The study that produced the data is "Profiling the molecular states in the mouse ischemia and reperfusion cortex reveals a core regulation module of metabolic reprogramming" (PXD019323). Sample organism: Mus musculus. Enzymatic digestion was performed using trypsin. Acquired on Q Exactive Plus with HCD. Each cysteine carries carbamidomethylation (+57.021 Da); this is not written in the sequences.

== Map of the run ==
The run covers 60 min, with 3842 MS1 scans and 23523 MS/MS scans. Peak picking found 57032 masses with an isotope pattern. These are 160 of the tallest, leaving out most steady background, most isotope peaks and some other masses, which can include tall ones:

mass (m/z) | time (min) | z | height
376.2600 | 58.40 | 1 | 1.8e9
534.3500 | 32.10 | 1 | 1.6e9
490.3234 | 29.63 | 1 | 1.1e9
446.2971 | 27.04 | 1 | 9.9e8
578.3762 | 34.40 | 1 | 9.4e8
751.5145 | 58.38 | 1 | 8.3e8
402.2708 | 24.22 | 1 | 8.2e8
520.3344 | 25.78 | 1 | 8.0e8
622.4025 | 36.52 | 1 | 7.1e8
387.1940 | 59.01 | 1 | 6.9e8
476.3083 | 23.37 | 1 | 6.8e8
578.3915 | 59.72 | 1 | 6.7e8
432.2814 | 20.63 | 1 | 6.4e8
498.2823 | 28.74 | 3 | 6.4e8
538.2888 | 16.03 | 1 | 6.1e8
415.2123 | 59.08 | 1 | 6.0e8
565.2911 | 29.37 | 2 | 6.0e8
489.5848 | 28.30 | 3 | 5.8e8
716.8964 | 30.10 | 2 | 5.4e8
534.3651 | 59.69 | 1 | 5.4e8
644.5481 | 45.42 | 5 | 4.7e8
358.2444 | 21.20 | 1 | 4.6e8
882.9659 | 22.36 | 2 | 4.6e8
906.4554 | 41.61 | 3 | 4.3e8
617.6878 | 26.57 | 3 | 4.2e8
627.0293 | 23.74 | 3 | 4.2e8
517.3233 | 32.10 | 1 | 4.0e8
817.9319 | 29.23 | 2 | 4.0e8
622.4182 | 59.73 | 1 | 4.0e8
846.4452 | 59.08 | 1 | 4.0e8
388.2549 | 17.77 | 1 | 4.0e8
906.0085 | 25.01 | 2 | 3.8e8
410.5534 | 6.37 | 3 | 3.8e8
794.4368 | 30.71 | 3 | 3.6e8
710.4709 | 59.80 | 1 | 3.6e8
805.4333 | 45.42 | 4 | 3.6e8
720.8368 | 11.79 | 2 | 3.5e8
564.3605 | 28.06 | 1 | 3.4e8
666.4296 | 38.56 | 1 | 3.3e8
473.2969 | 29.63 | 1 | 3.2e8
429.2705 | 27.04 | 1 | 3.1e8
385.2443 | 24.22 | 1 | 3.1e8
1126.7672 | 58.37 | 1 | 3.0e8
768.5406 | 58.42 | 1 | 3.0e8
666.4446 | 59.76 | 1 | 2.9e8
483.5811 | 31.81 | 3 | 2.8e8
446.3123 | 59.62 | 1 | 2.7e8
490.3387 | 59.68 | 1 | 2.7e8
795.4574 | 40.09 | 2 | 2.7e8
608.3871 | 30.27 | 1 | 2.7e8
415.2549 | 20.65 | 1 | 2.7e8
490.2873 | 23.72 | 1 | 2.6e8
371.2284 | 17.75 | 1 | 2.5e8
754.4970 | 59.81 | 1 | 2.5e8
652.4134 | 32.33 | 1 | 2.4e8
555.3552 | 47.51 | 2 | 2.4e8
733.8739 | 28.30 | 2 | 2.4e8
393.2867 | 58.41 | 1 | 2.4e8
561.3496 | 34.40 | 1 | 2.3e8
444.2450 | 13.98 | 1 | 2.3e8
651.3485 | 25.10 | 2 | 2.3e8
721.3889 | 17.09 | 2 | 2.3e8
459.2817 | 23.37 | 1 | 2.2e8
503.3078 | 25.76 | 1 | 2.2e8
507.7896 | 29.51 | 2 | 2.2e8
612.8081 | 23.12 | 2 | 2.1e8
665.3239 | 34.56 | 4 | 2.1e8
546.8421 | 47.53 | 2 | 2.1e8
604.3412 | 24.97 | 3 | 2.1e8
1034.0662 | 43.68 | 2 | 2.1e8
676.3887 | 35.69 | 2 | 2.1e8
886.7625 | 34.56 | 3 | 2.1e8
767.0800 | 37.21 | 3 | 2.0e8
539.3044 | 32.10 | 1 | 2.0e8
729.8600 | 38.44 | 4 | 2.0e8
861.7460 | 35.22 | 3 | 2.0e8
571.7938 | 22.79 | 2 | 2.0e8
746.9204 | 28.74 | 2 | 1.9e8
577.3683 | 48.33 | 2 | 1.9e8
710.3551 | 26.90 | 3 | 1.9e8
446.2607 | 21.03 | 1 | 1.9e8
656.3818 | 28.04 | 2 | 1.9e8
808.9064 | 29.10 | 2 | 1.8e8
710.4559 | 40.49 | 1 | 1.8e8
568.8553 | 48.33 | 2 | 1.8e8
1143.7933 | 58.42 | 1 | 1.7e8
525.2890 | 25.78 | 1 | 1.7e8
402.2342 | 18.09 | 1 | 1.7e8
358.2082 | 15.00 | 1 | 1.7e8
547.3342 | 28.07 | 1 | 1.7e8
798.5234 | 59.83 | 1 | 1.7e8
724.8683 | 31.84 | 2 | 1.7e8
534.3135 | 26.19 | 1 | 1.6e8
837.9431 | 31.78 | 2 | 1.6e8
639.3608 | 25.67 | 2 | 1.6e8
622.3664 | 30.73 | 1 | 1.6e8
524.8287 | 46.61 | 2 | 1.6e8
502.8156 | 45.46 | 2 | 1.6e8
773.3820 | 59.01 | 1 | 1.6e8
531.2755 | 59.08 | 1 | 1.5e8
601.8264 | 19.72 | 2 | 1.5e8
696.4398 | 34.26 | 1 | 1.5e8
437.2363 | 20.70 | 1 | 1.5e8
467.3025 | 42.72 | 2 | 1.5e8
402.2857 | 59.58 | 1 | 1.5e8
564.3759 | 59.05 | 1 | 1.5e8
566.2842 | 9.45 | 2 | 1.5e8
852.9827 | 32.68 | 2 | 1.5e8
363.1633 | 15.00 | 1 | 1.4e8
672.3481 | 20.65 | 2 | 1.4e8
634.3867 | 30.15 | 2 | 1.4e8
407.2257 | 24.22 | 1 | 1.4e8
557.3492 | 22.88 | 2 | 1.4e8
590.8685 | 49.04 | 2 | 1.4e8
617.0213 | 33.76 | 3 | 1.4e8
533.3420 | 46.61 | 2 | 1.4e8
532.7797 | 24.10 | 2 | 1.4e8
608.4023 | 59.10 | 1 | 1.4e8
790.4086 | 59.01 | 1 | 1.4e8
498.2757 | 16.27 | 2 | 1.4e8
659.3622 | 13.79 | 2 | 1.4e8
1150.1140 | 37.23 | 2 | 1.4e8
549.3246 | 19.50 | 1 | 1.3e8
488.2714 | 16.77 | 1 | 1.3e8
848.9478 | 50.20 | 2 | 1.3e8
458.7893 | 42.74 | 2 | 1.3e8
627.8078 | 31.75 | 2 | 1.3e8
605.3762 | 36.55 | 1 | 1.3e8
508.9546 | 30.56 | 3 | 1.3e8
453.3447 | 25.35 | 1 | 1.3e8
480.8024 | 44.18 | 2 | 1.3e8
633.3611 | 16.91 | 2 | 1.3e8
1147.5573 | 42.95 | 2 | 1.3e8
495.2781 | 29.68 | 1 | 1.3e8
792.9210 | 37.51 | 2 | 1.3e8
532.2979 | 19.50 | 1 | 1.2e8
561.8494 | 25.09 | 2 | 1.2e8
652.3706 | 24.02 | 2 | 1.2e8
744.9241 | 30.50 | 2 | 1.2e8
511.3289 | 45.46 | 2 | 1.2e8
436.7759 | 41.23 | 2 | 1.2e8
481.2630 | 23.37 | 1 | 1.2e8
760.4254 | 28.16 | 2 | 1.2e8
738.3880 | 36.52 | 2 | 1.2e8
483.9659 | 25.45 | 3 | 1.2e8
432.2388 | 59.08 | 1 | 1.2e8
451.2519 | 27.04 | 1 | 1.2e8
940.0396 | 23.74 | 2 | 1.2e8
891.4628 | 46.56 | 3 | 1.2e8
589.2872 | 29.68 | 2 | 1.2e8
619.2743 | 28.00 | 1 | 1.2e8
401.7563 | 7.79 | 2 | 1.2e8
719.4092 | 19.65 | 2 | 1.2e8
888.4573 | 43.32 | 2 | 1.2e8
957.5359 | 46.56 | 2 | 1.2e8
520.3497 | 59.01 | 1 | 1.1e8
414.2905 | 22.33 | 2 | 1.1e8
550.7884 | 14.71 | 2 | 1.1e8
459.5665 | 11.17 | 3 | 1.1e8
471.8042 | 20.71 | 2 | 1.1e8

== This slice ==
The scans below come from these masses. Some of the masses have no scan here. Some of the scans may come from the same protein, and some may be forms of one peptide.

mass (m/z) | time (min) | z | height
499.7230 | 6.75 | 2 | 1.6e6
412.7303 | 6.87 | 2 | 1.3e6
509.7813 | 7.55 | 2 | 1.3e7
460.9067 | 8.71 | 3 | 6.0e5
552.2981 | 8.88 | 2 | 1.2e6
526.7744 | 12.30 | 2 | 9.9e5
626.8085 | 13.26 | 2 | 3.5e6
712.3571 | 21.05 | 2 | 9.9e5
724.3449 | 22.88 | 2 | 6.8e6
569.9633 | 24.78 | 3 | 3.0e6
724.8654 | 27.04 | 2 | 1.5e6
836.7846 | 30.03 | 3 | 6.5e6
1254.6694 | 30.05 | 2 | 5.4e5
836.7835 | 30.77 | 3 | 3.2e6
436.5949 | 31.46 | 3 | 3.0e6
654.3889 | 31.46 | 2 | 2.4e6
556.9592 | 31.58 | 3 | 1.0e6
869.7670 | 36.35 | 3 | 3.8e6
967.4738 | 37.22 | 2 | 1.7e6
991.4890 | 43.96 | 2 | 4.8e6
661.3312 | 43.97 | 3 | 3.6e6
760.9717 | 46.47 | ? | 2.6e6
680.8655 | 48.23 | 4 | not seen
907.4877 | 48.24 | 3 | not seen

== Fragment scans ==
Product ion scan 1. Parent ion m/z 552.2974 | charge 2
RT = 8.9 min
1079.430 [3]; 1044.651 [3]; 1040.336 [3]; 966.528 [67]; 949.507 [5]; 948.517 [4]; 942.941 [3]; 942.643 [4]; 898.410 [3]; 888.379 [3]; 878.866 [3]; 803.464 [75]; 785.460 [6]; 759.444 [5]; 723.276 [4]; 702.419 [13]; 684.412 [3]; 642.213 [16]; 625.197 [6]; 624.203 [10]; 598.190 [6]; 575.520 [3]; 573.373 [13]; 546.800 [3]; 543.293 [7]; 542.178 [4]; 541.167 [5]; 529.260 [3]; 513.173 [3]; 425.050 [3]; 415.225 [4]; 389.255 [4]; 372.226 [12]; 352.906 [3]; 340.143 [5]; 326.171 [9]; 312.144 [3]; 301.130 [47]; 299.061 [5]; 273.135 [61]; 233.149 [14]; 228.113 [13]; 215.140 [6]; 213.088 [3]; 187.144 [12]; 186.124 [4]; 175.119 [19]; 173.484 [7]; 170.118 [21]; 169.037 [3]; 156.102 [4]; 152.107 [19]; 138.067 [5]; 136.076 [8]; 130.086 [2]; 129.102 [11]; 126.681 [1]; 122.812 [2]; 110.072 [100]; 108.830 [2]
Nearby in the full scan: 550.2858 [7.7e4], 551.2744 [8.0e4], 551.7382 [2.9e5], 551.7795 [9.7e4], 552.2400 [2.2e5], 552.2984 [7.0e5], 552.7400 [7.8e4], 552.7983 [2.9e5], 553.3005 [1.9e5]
What each peak is: 175.119 = y1 +R, 389.255 = y2 +K(hib), 573.373 = y4 +AI, 702.419 = y5 +E, 803.464 = y6 +T, 966.528 = y7 +Y, 301.130 = b2 +HY, 372.226 = y2-NH3, 684.412 = y5-H2O, 785.460 = y6-H2O, 948.517 = y7-H2O, 949.507 = y7-NH3, 273.135 = a2, 543.293 = parent-H2O 2+, 110.072 = imm(H), 136.076 = imm(Y)
Best candidate: HYTEAIK(hib)R [90%]

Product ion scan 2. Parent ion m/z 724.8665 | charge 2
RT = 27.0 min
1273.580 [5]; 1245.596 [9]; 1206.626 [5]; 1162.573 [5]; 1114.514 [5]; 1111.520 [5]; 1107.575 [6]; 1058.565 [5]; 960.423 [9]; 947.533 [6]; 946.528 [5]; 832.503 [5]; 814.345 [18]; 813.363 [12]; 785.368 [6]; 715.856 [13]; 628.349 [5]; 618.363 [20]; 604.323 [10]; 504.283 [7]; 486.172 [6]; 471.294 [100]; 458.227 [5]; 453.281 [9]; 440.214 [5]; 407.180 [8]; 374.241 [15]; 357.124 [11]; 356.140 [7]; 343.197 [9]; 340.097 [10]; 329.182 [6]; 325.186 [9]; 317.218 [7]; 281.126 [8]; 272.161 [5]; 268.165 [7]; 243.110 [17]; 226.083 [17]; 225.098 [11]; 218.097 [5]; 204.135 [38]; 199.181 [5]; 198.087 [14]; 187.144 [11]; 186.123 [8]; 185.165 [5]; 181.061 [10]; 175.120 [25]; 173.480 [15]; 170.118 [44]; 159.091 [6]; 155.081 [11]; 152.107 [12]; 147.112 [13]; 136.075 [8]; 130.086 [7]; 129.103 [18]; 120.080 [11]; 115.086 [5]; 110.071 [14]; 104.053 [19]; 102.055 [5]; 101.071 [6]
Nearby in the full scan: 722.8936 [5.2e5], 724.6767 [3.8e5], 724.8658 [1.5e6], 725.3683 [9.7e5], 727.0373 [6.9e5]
What each peak is: 147.112 = y1 +K, 204.135 = y2 +G, 317.218 = y3 +L, 374.241 = y4 +G, 471.294 = y5 +P, 618.363 = y6 +F, 832.503 = y7 +K(hib), 946.528 = y8 +N, 1206.626 = y10 +ME, 243.110 = b2 +QN, 1245.596 = b10, 129.103 = y1-H2O, 130.086 = y1-NH3, 186.123 = y2-H2O, 1058.565 = y9-NH3, 225.098 = b2-H2O, 226.083 = b2-NH3, 356.140 = b3-H2O, 357.124 = b3-NH3, 486.172 = b4-NH3, 813.363 = b6-H2O, 814.345 = b6-NH3, 407.180 = b6-H2O 2+, 960.423 = b7-H2O, 1114.514 = b9-H2O, 101.071 = a1, 715.856 = parent-H2O 2+, 155.081 = int PG, 268.165 = int PGL, 325.186 = int PGLG, 329.182 = int NK(hib), 440.214 = int ENK(hib)-H2O, 458.227 = int ENK(hib), 102.055 = imm(E), 104.053 = imm(M), 120.080 = imm(F), 947.533 = y8 13C
Best candidate: QNMENK(hib)FPGLGK [90%]

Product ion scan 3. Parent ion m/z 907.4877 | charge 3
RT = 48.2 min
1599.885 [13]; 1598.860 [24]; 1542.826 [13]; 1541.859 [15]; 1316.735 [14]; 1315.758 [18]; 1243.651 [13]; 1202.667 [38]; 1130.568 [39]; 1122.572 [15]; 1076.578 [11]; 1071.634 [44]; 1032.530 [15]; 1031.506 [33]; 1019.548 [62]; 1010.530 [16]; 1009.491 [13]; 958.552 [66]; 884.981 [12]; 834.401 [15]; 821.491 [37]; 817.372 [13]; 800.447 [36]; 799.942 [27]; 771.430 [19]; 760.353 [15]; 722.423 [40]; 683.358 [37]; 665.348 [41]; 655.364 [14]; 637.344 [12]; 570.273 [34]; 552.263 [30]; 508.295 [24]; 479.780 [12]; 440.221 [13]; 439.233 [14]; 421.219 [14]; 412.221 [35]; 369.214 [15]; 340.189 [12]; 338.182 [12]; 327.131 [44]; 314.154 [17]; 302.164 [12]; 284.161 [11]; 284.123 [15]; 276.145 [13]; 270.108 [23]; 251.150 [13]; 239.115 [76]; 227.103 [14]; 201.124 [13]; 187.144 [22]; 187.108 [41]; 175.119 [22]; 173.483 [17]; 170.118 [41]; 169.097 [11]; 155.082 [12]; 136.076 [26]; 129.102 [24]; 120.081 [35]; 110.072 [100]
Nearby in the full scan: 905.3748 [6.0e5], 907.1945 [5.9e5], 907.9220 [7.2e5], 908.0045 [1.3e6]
What each peak is: 175.119 = y1 +R, 508.295 = y4 +SVF, 722.423 = y5 +K(hib), 821.491 = y6 +V, 958.552 = y7 +H, 479.780 = y7 2+, 1071.634 = y8 +L, 1202.667 = y9 +M, 1315.758 = y10 +L, 1541.859 = y12 +PE, 771.430 = y12 2+, 1598.860 = y13 +G, 799.942 = y13 2+, 1019.548 = y18 2+, 239.115 = b2 +HT, 338.182 = b3 +V, 439.233 = b4 +T, 570.273 = b5 +M, 683.358 = b6 +I, 1009.491 = b10, 1122.572 = b11 +I, 1010.530 = y18-H2O 2+, 421.219 = b4-H2O, 552.263 = b5-H2O, 665.348 = b6-H2O, 655.364 = a6, 155.082 = int PG, 169.097 = int SV-H2O, 187.108 = int SV, 201.124 = int TV, 227.103 = int PE, 251.150 = int LH, 270.108 = int PGD, 284.123 = int GPE, 327.131 = int PGDG, 340.189 = int PEL, 110.072 = imm(H), 120.081 = imm(F), 800.447 = y13 2+ 13C
Best candidate: HTVTMIPGDGIGPELMLHVK(hib)SVFR [90%]

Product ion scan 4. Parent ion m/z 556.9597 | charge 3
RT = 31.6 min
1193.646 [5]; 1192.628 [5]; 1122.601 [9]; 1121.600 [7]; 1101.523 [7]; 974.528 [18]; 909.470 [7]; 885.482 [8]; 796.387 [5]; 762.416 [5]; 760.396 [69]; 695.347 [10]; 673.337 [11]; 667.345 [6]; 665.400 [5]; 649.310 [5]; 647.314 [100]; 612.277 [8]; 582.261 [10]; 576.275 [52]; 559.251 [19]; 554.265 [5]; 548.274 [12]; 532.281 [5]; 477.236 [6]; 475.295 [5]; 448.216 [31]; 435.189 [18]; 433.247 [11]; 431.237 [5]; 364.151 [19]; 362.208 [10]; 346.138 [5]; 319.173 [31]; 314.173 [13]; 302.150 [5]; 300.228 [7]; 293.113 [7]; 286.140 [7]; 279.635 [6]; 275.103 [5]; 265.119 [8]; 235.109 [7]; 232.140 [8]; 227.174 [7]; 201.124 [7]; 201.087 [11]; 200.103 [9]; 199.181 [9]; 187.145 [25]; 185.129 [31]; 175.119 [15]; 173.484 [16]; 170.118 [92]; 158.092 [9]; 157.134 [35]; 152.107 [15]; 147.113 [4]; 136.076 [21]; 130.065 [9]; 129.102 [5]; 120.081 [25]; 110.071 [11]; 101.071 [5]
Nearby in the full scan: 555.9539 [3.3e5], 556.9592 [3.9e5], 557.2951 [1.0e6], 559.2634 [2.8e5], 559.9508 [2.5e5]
What each peak is: 175.119 = y1 +R, 232.140 = y2 +G, 319.173 = y3 +S, 448.216 = y4 +E, 576.275 = y5 +Q, 647.314 = y6 +A, 760.396 = y7 +L, 974.528 = y8 +K(hib), 1121.600 = y9 +F, 1192.628 = y10 +A, 185.129 = b2 +IA, 314.173 = b3 +E, 477.236 = b4 +Y, 548.274 = b5 +A, 695.347 = b6 +F, 909.470 = b7 +K(hib), 158.092 = y1-NH3, 302.150 = y3-NH3, 559.251 = y5-NH3, 279.635 = y5-H2O 2+, 667.345 = b11-NH3 2+, 157.134 = a2, 200.103 = int AQ, 201.087 = int AE, 235.109 = int YA, 265.119 = int EY-CO, 275.103 = int EY-H2O, 293.113 = int EY, 346.138 = int AEY-H2O, 362.208 = int FK(hib), 364.151 = int AEY, 433.247 = int AFK(hib), 435.189 = int AEYA, 475.295 = int FK(hib)L, 101.071 = imm(Q), 120.081 = imm(F), 136.076 = imm(Y), 1122.601 = y9 13C
Best candidate: IAEYAFK(hib)LAQESGR [90%]

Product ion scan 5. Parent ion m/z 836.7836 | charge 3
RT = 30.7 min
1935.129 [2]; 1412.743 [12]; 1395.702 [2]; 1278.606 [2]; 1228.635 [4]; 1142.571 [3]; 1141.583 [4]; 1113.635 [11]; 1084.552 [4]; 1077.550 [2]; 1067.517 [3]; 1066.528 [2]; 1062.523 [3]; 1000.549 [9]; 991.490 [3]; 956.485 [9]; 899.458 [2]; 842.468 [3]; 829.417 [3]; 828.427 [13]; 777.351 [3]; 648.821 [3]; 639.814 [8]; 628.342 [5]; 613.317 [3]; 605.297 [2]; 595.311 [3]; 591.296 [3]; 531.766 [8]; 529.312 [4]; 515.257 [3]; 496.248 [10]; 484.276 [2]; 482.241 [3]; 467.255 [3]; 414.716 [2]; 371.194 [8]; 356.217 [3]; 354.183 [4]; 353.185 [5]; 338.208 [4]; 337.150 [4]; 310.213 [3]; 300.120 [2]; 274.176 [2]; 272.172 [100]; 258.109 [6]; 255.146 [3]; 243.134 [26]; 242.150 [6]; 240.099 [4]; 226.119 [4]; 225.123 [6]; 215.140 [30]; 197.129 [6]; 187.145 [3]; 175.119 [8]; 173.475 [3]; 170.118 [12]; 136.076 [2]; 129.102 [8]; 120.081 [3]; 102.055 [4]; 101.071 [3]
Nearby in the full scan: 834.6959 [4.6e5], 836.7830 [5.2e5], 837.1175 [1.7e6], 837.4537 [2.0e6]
What each peak is: 175.119 = y1 +R, 272.172 = y2 +P, 515.257 = y4 +QD, 628.342 = y5 +L, 842.468 = y6 +K(hib), 1000.549 = y8 +GT, 1113.635 = y9 +L, 1228.635 = y10 +D, 1412.743 = y12 +PS, 243.134 = b2 +EL, 356.217 = b3 +I, 613.317 = b5 +EQ, 1395.702 = b12, 255.146 = y2-NH3, 225.123 = b2-H2O, 338.208 = b3-H2O, 467.255 = b4-H2O, 595.311 = b5-H2O, 102.055 = a1, 215.140 = a2, 240.099 = int EQ-H2O, 242.150 = int QL, 258.109 = int EQ, 300.120 = int PSD, 353.185 = int IEQ-H2O, 371.194 = int IEQ, 484.276 = int LIEQ, 101.071 = imm(Q)
Best candidate: ELIEQLQNKPSDLGTK(hib)LQDPR [90%]

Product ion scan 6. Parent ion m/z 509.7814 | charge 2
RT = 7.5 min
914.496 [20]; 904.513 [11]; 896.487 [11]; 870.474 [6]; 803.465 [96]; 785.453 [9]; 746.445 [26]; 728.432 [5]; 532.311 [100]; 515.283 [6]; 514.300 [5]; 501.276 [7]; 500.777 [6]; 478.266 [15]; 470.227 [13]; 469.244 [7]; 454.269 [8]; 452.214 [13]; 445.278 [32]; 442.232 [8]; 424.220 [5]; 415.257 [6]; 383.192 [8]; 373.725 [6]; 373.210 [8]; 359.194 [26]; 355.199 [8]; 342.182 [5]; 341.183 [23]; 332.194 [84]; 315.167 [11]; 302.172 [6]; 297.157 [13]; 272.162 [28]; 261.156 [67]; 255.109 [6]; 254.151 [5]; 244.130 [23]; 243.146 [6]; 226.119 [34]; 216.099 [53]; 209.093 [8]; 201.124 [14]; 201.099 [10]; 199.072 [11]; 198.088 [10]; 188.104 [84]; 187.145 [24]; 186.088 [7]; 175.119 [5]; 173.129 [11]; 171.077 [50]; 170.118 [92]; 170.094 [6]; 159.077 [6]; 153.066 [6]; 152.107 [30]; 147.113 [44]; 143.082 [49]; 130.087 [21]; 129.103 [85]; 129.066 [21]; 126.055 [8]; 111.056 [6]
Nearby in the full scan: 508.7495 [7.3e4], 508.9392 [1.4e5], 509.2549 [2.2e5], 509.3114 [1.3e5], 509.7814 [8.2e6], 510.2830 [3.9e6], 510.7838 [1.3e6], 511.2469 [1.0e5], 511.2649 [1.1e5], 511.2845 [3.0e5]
What each peak is: 147.113 = y1 +K, 261.156 = y2 +N, 332.194 = y3 +A, 445.278 = y4 +I, 532.311 = y5 +S, 746.445 = y6 +K(hib), 373.725 = y6 2+, 803.465 = y7 +G, 904.513 = y8 +T, 216.099 = b2 +NT, 244.130 = b4 2+ +GK(hib), 129.103 = y1-H2O, 130.087 = y1-NH3, 243.146 = y2-H2O, 315.167 = y3-NH3, 514.300 = y5-H2O, 515.283 = y5-NH3, 728.432 = y6-H2O, 785.453 = y7-H2O, 198.088 = b2-H2O, 199.072 = b2-NH3, 255.109 = b3-H2O, 469.244 = b4-H2O, 470.227 = b4-NH3, 188.104 = a2, 500.777 = parent-H2O 2+, 159.077 = int TG, 173.129 = int SI-CO, 186.088 = int AN, 201.124 = int SI, 272.162 = int GK(hib), 302.172 = int K(hib)S, 341.183 = int GK(hib)S-H2O, 355.199 = int TGK(hib)-H2O, 359.194 = int GK(hib)S, 373.210 = int TGK(hib), 415.257 = int K(hib)SI, 501.276 = parent-H2O 2+ 13C
Best candidate: NTGK(hib)SIANK [90%]

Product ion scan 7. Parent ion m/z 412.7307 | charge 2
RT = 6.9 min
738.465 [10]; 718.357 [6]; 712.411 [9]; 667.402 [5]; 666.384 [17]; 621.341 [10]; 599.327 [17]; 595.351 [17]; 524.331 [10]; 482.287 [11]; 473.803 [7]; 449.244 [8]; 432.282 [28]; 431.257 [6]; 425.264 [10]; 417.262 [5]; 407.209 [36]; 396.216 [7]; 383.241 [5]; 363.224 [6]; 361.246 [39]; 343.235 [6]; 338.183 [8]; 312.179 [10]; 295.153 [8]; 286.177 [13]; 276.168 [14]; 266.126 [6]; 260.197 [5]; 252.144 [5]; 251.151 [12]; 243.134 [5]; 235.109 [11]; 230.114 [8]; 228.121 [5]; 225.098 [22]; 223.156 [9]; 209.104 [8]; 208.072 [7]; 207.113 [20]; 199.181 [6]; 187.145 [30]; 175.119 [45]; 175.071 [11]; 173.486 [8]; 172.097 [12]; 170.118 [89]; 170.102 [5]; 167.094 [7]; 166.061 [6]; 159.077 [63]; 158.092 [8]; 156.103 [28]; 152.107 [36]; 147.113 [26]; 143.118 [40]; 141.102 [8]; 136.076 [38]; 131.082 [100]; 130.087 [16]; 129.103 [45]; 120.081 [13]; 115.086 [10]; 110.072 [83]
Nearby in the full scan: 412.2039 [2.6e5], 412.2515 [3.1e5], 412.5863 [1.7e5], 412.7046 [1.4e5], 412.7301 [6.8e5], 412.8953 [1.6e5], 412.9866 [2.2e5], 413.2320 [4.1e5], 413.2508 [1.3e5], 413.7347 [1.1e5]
What each peak is: 147.113 = y1 +K, 361.246 = y2 +K(hib), 432.282 = y3 +A, 595.351 = y4 +Y, 666.384 = y5 +A, 159.077 = b2 +SA, 230.114 = b3 +A, 129.103 = y1-H2O, 130.087 = y1-NH3, 343.235 = y2-H2O, 131.082 = a2, 449.244 = int YAK(hib), 136.076 = imm(Y)
Best candidate: SAAYAK(hib)K [90%]

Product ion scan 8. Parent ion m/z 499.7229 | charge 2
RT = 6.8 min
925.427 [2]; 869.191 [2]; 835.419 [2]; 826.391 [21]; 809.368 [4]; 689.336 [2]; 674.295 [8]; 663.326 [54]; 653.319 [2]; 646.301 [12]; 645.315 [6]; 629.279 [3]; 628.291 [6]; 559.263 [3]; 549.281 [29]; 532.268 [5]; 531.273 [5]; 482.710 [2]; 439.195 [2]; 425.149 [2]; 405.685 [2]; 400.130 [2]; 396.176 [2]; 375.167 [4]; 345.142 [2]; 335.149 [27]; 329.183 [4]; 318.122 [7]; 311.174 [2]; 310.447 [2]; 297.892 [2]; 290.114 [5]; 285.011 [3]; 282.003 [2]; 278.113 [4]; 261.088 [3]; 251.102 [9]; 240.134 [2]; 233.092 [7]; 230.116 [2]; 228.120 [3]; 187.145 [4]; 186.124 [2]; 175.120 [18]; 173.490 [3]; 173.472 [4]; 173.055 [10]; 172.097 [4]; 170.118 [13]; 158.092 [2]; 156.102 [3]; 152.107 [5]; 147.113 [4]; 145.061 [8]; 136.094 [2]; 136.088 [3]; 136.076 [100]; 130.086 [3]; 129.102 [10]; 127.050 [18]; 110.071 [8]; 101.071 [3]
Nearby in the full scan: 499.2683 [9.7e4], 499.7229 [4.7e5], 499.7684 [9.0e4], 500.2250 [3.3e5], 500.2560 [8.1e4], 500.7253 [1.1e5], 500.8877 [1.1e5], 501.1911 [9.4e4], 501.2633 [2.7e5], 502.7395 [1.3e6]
What each peak is: 175.120 = y1 +R, 335.149 = y2 +C, 549.281 = y3 +K(hib), 663.326 = y4 +N, 826.391 = y5 +Y, 173.055 = b2 +GD, 158.092 = y1-NH3, 318.122 = y2-NH3, 531.273 = y3-H2O, 645.315 = y4-H2O, 646.301 = y4-NH3, 809.368 = y5-NH3, 145.061 = a2, 278.113 = int YN, 329.183 = int NK(hib), 136.076 = imm(Y)
Best candidate: GDYNK(hib)CR [90%]

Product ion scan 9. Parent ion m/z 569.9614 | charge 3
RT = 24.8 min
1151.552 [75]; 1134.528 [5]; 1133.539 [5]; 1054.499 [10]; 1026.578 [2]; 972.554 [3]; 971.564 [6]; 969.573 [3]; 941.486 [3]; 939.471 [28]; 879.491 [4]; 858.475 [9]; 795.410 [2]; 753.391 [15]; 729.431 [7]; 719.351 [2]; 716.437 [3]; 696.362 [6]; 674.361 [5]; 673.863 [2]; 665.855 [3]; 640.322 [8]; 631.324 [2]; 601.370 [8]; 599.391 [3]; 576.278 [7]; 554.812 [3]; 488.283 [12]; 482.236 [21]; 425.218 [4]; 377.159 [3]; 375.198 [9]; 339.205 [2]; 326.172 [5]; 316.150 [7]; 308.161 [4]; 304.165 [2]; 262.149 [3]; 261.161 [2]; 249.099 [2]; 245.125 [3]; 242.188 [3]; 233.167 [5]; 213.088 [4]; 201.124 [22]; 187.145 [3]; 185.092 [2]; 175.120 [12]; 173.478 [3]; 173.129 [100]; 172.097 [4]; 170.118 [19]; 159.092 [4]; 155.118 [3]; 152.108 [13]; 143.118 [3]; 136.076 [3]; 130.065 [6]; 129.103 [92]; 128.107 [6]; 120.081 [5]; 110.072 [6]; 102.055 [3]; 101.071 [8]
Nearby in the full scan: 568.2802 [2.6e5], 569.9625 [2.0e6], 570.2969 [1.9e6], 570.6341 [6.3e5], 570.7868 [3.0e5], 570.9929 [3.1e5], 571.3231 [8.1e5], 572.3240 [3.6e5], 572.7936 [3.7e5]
What each peak is: 175.120 = y1 +R, 262.149 = y2 +S, 425.218 = y3 +Y, 482.236 = y4 +G, 696.362 = y5 +K(hib), 753.391 = y6 +G, 939.471 = y7 +W, 1054.499 = y8 +D, 1151.552 = y9 +P, 576.278 = y9 2+, 640.322 = y10 2+ +K, 201.124 = b2 +TV, 316.150 = b3 +D, 245.125 = y2-NH3, 1133.539 = y9-H2O, 1134.528 = y9-NH3, 631.324 = y10-H2O 2+, 795.410 = y13-NH3 2+, 173.129 = a2, 185.092 = int PD-CO, 213.088 = int PD, 242.188 = int LK, 136.076 = imm(Y), 159.092 = imm(W)
Best candidate: TVDLKPDWGK(hib)GYSR [90%]

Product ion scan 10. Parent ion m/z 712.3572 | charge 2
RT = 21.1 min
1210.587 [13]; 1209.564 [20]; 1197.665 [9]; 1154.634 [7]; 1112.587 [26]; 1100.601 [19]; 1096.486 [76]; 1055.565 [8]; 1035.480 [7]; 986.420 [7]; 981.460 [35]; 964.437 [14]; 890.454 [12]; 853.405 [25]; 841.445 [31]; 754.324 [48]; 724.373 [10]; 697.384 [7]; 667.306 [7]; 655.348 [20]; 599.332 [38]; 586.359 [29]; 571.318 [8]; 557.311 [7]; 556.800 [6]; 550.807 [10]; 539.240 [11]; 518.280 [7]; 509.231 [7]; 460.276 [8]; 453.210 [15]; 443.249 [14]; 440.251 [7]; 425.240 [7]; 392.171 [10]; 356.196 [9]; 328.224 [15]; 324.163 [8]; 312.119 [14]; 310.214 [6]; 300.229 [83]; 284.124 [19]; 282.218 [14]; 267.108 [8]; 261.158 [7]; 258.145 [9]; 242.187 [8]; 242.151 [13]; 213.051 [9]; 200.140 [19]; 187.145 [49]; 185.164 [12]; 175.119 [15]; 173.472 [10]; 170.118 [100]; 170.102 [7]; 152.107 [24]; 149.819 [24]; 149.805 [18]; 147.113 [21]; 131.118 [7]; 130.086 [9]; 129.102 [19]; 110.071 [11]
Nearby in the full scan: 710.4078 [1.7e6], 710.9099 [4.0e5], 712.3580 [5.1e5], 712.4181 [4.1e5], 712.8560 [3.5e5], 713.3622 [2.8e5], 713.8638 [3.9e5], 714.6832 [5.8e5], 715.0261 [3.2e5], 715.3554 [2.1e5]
What each peak is: 175.119 = y1 +R, 392.171 = y3 +GC, 539.240 = y4 +F, 667.306 = y5 +Q, 754.324 = y6 +S, 853.405 = y7 +V, 981.460 = y8 +Q, 1096.486 = y9 +D, 1209.564 = y10 +L, 328.224 = b2 +K(hib)L, 443.249 = b3 +D, 571.318 = b4 +Q, 964.437 = y8-NH3, 310.214 = b2-H2O, 425.240 = b3-H2O, 187.145 = a1, 300.229 = a2
Best candidate: K(hib)LDQVSQFGCR [90%]

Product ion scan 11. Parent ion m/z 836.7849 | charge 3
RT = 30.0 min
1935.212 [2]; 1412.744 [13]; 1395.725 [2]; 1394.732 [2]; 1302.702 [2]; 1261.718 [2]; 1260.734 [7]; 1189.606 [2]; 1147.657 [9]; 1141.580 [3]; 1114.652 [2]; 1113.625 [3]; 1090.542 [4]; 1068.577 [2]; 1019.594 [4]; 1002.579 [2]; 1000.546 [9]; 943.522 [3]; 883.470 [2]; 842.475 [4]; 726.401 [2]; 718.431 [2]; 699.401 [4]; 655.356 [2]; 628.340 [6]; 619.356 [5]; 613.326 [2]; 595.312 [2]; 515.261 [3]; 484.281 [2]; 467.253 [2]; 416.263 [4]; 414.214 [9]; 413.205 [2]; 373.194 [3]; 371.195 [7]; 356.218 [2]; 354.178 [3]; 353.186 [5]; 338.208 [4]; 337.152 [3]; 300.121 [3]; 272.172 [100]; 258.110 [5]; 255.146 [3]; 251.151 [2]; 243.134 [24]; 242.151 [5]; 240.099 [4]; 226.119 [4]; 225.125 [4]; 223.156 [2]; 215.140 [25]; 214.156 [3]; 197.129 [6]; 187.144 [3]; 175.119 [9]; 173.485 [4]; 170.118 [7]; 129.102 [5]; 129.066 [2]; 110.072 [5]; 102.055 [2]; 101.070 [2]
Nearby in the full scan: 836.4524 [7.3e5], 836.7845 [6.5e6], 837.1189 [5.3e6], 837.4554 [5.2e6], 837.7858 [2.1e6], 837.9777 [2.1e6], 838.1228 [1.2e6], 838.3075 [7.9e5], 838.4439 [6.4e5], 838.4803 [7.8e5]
The same precursor as scan 5. Shared peaks include that scan's y1, y2, y4, y5, y6, y8, y9 and y12.
What each peak is: 175.119 = y1 +R, 272.172 = y2 +P, 515.261 = y4 +QD, 628.340 = y5 +L, 842.475 = y6 +K(hib), 943.522 = y7 +T, 1000.546 = y8 +G, 1113.625 = y9 +L, 1412.744 = y12 +PSD, 243.134 = b2 +EL, 356.218 = b3 +I, 613.326 = b5 +EQ, 726.401 = b6 +L, 1395.725 = b12, 255.146 = y2-NH3, 1394.732 = y12-H2O, 883.470 = y15-NH3 2+, 225.125 = b2-H2O, 338.208 = b3-H2O, 467.253 = b4-H2O, 595.312 = b5-H2O, 102.055 = a1, 215.140 = a2, 214.156 = int QL-CO, 240.099 = int EQ-H2O, 242.151 = int QL, 258.110 = int EQ, 300.121 = int PSD, 371.195 = int IEQ, 413.205 = int PSDL, 101.070 = imm(Q)
Best candidate: ELIEQLQNKPSDLGTK(hib)LQDPR [90%]

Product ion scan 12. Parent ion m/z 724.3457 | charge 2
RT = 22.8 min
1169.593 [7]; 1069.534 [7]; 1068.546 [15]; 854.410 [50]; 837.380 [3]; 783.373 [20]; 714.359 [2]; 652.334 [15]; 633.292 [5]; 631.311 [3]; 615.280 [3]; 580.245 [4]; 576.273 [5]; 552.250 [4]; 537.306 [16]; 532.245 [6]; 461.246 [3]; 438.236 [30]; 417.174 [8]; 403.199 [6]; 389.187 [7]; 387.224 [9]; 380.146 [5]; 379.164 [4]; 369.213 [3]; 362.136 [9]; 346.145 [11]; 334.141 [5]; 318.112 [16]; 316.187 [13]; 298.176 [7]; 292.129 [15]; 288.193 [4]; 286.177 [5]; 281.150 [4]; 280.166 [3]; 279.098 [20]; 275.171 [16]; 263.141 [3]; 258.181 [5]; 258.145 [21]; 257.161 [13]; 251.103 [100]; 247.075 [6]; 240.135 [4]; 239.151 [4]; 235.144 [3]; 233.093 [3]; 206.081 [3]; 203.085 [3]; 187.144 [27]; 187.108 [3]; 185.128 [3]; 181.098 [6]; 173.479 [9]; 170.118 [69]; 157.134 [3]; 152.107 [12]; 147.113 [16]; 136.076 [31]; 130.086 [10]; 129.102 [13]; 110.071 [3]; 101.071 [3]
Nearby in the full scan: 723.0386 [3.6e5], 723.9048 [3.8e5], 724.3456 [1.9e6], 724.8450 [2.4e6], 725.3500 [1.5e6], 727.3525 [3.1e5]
What each peak is: 147.113 = y1 +K, 275.171 = y2 +Q, 438.236 = y3 +Y, 537.306 = y4 +V, 652.334 = y5 +D, 783.373 = y6 +M, 854.410 = y7 +A, 1068.546 = y8 +K(hib), 1169.593 = y9 +T, 279.098 = b2 +DY, 380.146 = b3 +T, 129.102 = y1-H2O, 130.086 = y1-NH3, 257.161 = y2-H2O, 258.145 = y2-NH3, 837.380 = y7-NH3, 362.136 = b3-H2O, 576.273 = b4-H2O, 251.103 = a2, 203.085 = int AM, 235.144 = int VY-CO, 247.075 = int MD, 258.181 = int K(hib)A-CO, 263.141 = int VY, 286.177 = int K(hib)A, 288.193 = int TK(hib)-CO, 292.129 = int YQ, 298.176 = int TK(hib)-H2O, 316.187 = int TK(hib), 318.112 = int AMD, 346.145 = int MDV, 369.213 = int TK(hib)A-H2O, 387.224 = int TK(hib)A, 532.245 = int K(hib)AMD, 101.071 = imm(Q), 136.076 = imm(Y)
Best candidate: DYTK(hib)AMDVYQK [90%]

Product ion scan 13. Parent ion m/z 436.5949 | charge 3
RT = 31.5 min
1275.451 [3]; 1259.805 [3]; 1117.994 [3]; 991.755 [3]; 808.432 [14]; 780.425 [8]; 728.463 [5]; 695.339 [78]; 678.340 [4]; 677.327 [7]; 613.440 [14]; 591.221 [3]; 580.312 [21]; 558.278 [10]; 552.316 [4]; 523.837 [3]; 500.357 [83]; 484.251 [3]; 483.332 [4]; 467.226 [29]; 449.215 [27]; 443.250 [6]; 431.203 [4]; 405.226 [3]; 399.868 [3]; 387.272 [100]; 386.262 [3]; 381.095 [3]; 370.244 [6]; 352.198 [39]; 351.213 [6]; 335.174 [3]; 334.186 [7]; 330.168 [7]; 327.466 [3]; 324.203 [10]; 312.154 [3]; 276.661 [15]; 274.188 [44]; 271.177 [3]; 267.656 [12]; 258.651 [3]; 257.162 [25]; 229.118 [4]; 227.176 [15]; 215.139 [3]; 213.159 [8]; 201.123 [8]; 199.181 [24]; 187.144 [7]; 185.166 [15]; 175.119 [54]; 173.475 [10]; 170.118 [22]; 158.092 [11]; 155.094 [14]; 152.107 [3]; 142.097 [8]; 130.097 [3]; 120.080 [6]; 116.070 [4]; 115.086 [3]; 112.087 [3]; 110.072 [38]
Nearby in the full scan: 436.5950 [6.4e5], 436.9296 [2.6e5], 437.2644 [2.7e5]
What each peak is: 175.119 = y1 +R, 274.188 = y2 +V, 387.272 = y3 +I, 500.357 = y4 +L, 613.440 = y5 +I, 728.463 = y6 +D, 352.198 = b2 +HK(hib), 467.226 = b3 +D, 580.312 = b4 +I, 695.339 = b5 +D, 158.092 = y1-NH3, 257.162 = y2-NH3, 370.244 = y3-NH3, 483.332 = y4-NH3, 334.186 = b2-H2O, 335.174 = b2-NH3, 449.215 = b3-H2O, 677.327 = b5-H2O, 324.203 = a2, 552.316 = a4, 185.166 = int IV-CO, 199.181 = int IL-CO, 201.123 = int DI-CO, 213.159 = int IV, 227.176 = int IL, 229.118 = int DI, 330.168 = int K(hib)D, 443.250 = int K(hib)DI, 558.278 = int K(hib)DID, 110.072 = imm(H), 112.087 = imm(R-NH3)
Best candidate: HK(hib)DIDILIVR [90%]

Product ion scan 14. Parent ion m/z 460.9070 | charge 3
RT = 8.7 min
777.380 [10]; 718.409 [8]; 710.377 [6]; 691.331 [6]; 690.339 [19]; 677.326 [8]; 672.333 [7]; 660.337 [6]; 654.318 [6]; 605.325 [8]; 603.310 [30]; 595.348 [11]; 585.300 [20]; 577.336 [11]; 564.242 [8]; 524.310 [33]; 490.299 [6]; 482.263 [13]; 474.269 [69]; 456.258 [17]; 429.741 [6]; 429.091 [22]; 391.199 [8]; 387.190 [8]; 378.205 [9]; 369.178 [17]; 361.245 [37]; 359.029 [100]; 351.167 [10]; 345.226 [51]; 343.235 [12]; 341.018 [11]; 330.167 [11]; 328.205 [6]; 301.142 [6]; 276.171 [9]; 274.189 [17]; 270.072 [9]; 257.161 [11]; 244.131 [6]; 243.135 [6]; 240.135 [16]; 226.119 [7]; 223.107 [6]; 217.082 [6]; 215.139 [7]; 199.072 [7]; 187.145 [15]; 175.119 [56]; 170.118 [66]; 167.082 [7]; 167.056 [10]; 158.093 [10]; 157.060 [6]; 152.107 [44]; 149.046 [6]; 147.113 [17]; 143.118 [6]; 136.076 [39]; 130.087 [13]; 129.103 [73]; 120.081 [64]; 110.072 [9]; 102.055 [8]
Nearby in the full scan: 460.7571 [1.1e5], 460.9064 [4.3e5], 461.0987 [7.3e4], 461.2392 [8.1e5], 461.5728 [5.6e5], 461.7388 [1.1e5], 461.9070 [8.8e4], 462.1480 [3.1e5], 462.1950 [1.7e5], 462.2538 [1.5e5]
What each peak is: 147.113 = y1 +K, 361.245 = y2 +K(hib), 524.310 = y3 +Y, 595.348 = y4 +A, 710.377 = y5 +D, 387.190 = b3 +EKE, 129.103 = y1-H2O, 130.087 = y1-NH3, 343.235 = y2-H2O, 577.336 = y4-H2O, 240.135 = b2-H2O, 369.178 = b3-H2O, 482.263 = b4-H2O, 654.318 = b6-NH3, 102.055 = a1, 136.076 = imm(Y)
Best candidate: EKELGNDAYK(hib)K [90%]

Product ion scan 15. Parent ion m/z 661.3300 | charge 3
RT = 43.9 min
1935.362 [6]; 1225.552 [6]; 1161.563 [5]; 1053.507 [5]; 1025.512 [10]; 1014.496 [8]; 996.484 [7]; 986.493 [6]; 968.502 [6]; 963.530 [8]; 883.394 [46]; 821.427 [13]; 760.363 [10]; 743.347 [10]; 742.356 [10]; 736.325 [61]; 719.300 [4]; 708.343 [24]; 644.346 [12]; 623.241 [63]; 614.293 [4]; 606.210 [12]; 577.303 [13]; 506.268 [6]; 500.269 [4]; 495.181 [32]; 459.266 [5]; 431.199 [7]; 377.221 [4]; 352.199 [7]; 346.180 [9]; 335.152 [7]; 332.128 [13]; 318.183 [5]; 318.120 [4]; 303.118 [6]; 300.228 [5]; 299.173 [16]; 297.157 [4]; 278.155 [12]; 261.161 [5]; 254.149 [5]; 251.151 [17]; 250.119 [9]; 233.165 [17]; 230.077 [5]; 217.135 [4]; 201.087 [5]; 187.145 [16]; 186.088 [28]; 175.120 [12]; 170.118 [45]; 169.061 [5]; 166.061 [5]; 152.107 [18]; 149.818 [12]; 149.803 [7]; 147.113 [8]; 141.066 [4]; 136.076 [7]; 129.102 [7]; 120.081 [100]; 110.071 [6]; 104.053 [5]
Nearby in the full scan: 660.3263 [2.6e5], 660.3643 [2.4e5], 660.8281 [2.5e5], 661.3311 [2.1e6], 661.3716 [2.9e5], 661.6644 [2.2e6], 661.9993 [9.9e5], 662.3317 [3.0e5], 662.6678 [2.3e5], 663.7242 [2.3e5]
What each peak is: 175.120 = y1 +R, 335.152 = y2 +C, 495.181 = y3 +C, 623.241 = y4 +Q, 736.325 = y5 +L, 883.394 = y6 +F, 996.484 = y7 +L, 1053.507 = y8 +G, 1225.552 = y10 +GD, 186.088 = b2 +AN, 299.173 = b3 +I, 644.346 = b5 +MK(hib), 986.493 = b9, 318.120 = y2-NH3, 606.210 = y4-NH3, 719.300 = y5-NH3, 169.061 = b2-NH3, 230.077 = int GDG, 233.165 = int LF-CO, 261.161 = int LF, 318.183 = int GLF, 346.180 = int MK(hib), 459.266 = int IMK(hib), 104.053 = imm(M), 120.081 = imm(F)
Best candidate: ANIMK(hib)LGDGLFLQCCR [90%]

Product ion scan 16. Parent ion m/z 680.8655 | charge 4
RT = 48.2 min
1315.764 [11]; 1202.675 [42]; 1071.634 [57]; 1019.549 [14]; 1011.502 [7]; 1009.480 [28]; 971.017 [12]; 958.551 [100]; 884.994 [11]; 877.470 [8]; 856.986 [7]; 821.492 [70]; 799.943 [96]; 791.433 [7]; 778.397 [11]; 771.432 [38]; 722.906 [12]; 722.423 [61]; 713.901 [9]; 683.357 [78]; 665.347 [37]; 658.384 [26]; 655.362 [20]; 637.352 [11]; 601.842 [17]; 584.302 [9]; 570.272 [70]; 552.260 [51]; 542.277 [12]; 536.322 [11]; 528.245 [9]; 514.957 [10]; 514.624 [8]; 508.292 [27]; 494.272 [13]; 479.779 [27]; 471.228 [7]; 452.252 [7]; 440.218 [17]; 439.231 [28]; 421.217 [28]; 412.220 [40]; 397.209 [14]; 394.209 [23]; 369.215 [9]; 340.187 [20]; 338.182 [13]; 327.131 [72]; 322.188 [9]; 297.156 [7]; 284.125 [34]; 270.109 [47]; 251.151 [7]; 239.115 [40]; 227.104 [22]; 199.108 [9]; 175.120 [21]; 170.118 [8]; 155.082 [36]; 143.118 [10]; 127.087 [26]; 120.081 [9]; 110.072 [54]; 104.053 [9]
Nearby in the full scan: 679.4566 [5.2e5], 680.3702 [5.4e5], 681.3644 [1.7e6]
Same neutral mass as scan 3, in a different charge state and at about the same time. The peaks in common include that scan's y7, y7 2+, y8, y9, y10, y12 2+, y13 2+ and y18 2+.
What each peak is: 175.120 = y1 +R, 322.188 = y2 +F, 508.292 = y4 +SV, 722.423 = y5 +K(hib), 821.492 = y6 +V, 958.551 = y7 +H, 479.779 = y7 2+, 1071.634 = y8 +L, 536.322 = y8 2+, 1202.675 = y9 +M, 601.842 = y9 2+, 1315.764 = y10 +L, 658.384 = y10 2+, 722.906 = y11 2+ +E, 771.432 = y12 2+ +P, 514.624 = y12 3+, 799.943 = y13 2+ +G, 884.994 = y15 2+ +GI, 971.017 = y17 2+ +GD, 1019.549 = y18 2+ +P, 239.115 = b2 +HT, 338.182 = b3 +V, 439.231 = b4 +T, 570.272 = b5 +M, 683.357 = b6 +I, 1009.480 = b10, 713.901 = y11-H2O 2+, 791.433 = y13-NH3 2+, 421.217 = b4-H2O, 552.260 = b5-H2O, 665.347 = b6-H2O, 542.277 = a5, 655.362 = a6, 127.087 = int PG-CO, 155.082 = int PG, 199.108 = int PE-CO, 227.104 = int PE, 251.151 = int LH, 270.109 = int PGD, 284.125 = int GPE, 327.131 = int PGDG, 340.187 = int PEL, 397.209 = int IGPE, 440.218 = int PGDGI, 471.228 = int PELM, 104.053 = imm(M), 110.072 = imm(H), 120.081 = imm(F), 514.957 = y12 3+ 13C
Best candidate: HTVTMIPGDGIGPELMLHVK(hib)SVFR [90%]

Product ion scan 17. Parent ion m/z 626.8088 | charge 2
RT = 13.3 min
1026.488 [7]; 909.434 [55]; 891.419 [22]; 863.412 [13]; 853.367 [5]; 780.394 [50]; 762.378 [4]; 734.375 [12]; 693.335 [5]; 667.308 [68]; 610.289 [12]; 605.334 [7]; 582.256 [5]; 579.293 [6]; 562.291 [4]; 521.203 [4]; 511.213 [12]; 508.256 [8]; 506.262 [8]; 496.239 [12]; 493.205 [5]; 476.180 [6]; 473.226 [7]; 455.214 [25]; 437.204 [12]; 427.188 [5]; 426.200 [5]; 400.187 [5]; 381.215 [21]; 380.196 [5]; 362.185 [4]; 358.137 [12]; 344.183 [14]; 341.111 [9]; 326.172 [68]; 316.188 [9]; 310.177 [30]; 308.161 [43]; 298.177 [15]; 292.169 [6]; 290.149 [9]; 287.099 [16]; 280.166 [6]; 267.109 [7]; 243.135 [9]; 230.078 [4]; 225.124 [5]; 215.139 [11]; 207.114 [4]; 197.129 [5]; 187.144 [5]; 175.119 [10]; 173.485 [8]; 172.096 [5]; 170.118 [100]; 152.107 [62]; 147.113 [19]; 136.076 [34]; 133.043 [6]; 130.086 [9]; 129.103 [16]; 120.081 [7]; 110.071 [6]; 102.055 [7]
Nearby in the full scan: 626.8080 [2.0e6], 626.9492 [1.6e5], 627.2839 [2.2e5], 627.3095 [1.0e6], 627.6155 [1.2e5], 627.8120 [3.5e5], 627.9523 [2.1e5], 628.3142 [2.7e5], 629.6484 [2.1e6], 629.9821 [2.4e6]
What each peak is: 147.113 = y1 +K, 310.177 = y2 +Y, 381.215 = y3 +A, 496.239 = y4 +D, 610.289 = y5 +N, 667.308 = y6 +G, 780.394 = y7 +L, 909.434 = y8 +E, 562.291 = y9 2+ +K(hib), 344.183 = b2 +EK(hib), 473.226 = b3 +E, 129.103 = y1-H2O, 130.086 = y1-NH3, 292.169 = y2-H2O, 762.378 = y7-H2O, 891.419 = y8-H2O, 326.172 = b2-H2O, 102.055 = a1, 316.188 = a2, 215.139 = int EL-CO, 225.124 = int EL-H2O, 230.078 = int ND, 243.135 = int EL, 287.099 = int GND, 358.137 = int GNDA, 136.076 = imm(Y)
Best candidate: EK(hib)ELGNDAYK [90%]

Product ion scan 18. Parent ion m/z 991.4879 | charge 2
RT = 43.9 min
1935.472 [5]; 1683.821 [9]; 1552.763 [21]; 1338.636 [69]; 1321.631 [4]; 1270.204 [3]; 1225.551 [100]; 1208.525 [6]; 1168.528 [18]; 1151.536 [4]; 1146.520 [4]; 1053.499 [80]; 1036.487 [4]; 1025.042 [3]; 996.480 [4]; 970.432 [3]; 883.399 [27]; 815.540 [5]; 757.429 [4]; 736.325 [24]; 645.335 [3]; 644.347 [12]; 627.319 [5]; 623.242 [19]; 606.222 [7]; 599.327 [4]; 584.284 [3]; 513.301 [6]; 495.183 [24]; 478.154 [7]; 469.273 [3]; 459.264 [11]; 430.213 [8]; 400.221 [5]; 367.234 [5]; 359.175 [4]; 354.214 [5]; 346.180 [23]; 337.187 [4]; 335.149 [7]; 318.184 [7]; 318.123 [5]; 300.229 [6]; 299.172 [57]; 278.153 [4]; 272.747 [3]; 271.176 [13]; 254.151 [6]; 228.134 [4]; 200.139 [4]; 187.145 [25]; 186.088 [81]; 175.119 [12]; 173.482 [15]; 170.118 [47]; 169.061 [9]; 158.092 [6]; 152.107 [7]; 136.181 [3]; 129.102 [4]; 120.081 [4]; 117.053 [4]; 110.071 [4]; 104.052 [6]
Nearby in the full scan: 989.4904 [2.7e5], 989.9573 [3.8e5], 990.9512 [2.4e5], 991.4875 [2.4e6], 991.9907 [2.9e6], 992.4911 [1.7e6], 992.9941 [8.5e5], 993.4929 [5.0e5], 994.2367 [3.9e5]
The same neutral mass as scan 15, in a different charge state and at about the same time. Shared peaks include scan 15's y2, y3, y4, y5, y6, y7, y8 and y10.
What each peak is: 175.119 = y1 +R, 335.149 = y2 +C, 495.183 = y3 +C, 623.242 = y4 +Q, 736.325 = y5 +L, 883.399 = y6 +F, 996.480 = y7 +L, 1053.499 = y8 +G, 1168.528 = y9 +D, 1225.551 = y10 +G, 1338.636 = y11 +L, 1552.763 = y12 +K(hib), 1683.821 = y13 +M, 186.088 = b2 +AN, 299.172 = b3 +I, 430.213 = b4 +M, 644.347 = b5 +K(hib), 757.429 = b6 +L, 318.123 = y2-NH3, 478.154 = y3-NH3, 606.222 = y4-NH3, 1036.487 = y8-NH3, 1208.525 = y10-NH3, 169.061 = b2-NH3, 627.319 = b5-NH3, 158.092 = a2, 271.176 = a3, 200.139 = int NI-CO, 228.134 = int NI, 318.184 = int GLF, 346.180 = int MK(hib), 359.175 = int NIM, 459.264 = int IMK(hib), 104.052 = imm(M), 120.081 = imm(F)
Best candidate: ANIMK(hib)LGDGLFLQCCR [90%]

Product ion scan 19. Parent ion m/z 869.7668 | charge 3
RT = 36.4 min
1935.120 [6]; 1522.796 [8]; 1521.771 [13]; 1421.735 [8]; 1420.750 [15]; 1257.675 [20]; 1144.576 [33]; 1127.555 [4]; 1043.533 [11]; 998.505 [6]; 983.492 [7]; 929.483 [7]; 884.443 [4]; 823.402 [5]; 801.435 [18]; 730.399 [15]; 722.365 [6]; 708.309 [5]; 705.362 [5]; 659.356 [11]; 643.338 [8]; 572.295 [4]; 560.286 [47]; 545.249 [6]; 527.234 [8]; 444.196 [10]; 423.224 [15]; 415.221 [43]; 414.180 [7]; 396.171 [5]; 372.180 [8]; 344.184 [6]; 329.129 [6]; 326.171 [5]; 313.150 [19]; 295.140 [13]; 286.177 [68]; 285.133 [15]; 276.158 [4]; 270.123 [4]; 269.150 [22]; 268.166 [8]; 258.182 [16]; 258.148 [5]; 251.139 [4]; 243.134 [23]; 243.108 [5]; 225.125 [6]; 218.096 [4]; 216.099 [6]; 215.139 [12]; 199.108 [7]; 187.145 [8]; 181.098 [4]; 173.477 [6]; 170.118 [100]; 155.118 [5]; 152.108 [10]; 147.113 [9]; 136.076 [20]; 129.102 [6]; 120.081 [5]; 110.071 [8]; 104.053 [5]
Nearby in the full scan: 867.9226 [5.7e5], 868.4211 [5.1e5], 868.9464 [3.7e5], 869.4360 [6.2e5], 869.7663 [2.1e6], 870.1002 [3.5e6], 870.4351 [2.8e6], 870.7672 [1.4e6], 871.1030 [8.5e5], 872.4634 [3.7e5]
What each peak is: 147.113 = y1 +K, 276.158 = y2 +E, 423.224 = y3 +F, 560.286 = y4 +H, 659.356 = y5 +V, 730.399 = y6 +A, 801.435 = y7 +A, 929.483 = y8 +Q, 1043.533 = y9 +N, 1144.576 = y10 +T, 1257.675 = y11 +I, 1420.750 = y12 +Y, 1521.771 = y13 +T, 286.177 = b2 +AK(hib), 415.221 = b3 +E, 643.338 = b5 +LD, 129.102 = y1-H2O, 258.148 = y2-H2O, 1127.555 = y10-NH3, 268.166 = b2-H2O, 269.150 = b2-NH3, 199.108 = b3-H2O 2+, 722.365 = b6-H2O, 258.182 = a2, 187.145 = int IT-CO, 215.139 = int IT, 216.099 = int TN, 225.125 = int EL-H2O, 243.108 = int NQ, 243.134 = int EL, 295.140 = int PTN-H2O, 313.150 = int PTN, 326.171 = int LDP, 344.184 = int K(hib)E, 396.171 = int HFE-H2O, 414.180 = int HFE, 444.196 = int PTNM, 572.295 = int K(hib)ELD, 708.309 = int PTNMTY, 104.053 = imm(M), 110.071 = imm(H), 120.081 = imm(F), 136.076 = imm(Y)
Best candidate: AK(hib)ELDPTNMTYITNQAAVHFEK [90%]

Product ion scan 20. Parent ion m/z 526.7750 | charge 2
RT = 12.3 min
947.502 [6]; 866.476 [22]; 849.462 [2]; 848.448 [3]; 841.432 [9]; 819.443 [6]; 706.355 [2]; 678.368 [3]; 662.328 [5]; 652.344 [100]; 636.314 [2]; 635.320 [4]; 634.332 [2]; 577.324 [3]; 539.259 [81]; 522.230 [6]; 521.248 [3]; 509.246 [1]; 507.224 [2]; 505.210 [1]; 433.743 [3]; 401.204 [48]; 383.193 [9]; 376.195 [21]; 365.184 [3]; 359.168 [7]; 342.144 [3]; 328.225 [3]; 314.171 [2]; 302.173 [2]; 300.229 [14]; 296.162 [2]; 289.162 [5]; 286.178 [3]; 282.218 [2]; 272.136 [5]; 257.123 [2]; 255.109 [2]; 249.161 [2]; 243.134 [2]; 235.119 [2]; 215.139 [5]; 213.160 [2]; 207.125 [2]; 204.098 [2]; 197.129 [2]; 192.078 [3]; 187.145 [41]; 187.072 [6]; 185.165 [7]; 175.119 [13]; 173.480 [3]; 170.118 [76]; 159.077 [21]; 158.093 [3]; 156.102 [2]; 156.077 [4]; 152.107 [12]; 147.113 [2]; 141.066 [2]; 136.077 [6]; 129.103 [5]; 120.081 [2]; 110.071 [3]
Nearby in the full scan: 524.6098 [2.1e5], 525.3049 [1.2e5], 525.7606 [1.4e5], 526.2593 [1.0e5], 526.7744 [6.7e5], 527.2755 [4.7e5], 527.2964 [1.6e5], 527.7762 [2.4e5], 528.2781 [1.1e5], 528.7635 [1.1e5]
What each peak is: 175.119 = y1 +R, 289.162 = y2 +N, 376.195 = y3 +S, 539.259 = y4 +Y, 652.344 = y5 +L, 866.476 = y6 +K(hib), 433.743 = y6 2+, 187.072 = b2 +DA, 401.204 = b3 +K(hib), 158.093 = y1-NH3, 272.136 = y2-NH3, 359.168 = y3-NH3, 521.248 = y4-H2O, 522.230 = y4-NH3, 634.332 = y5-H2O, 635.320 = y5-NH3, 383.193 = b3-H2O, 159.077 = a2, 286.178 = int AK(hib), 300.229 = int K(hib)L-CO, 328.225 = int K(hib)L, 136.077 = imm(Y)
Best candidate: DAK(hib)LYSNR [90%]

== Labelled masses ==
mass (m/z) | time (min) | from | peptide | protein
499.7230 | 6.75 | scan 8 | GDYNK(hib)CR | Stip1
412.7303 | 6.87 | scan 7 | SAAYAK(hib)K | Stip1
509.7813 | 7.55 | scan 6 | NTGK(hib)SIANK | Idh3g
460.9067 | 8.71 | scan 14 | EKELGNDAYK(hib)K | Stip1
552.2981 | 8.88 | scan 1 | HYTEAIK(hib)R | Stip1
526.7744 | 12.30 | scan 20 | DAK(hib)LYSNR | Stip1
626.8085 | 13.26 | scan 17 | EK(hib)ELGNDAYK | Stip1
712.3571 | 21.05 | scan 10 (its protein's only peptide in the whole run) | K(hib)LDQVSQFGCR | Oga (rests on one peptide)
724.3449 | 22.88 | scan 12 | DYTK(hib)AMDVYQK | Stip1
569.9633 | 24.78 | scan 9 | TVDLKPDWGK(hib)GYSR | Stip1
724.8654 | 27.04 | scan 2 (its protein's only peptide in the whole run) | QNMENK(hib)FPGLGK | Inpp1 (rests on one peptide)
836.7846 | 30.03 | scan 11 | ELIEQLQNKPSDLGTK(hib)LQDPR | Stip1
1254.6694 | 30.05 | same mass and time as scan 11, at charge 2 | ELIEQLQNKPSDLGTK(hib)LQDPR | Stip1
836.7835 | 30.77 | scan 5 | ELIEQLQNKPSDLGTK(hib)LQDPR | Stip1
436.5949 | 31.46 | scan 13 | HK(hib)DIDILIVR | Idh3g
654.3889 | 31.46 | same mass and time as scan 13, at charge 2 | HK(hib)DIDILIVR | Idh3g
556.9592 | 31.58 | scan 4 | IAEYAFK(hib)LAQESGR | Idh3g
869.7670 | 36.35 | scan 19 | AK(hib)ELDPTNMTYITNQAAVHFEK | Stip1
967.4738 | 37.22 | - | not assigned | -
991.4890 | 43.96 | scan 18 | ANIMK(hib)LGDGLFLQCCR | Idh3g
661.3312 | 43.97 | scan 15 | ANIMK(hib)LGDGLFLQCCR | Idh3g
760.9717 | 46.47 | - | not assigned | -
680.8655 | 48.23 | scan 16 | HTVTMIPGDGIGPELMLHVK(hib)SVFR | Idh3g
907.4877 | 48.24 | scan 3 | HTVTMIPGDGIGPELMLHVK(hib)SVFR | Idh3g

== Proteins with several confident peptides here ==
- Scans 1, 5, 7, 8, 9, 11, 12, 14, 17, 19 and 20: 10 peptides of Stress-induced-phosphoprotein 1 (Stip1, Q60864). These scans cover residues 45-51, 64-77, 154-174, 228-238, 251-279, 382-389, 393-400 and 443-453 of its 543 residues.
- Scans 3, 4, 6, 13, 15, 16 and 18: 5 peptides of Isocitrate dehydrogenase [NAD] subunit gamma 1, mitochondrial (Idh3g, P70404). These scans cover residues 55-78, 158-167, 200-213, 222-237 and 312-320 of its 393 residues.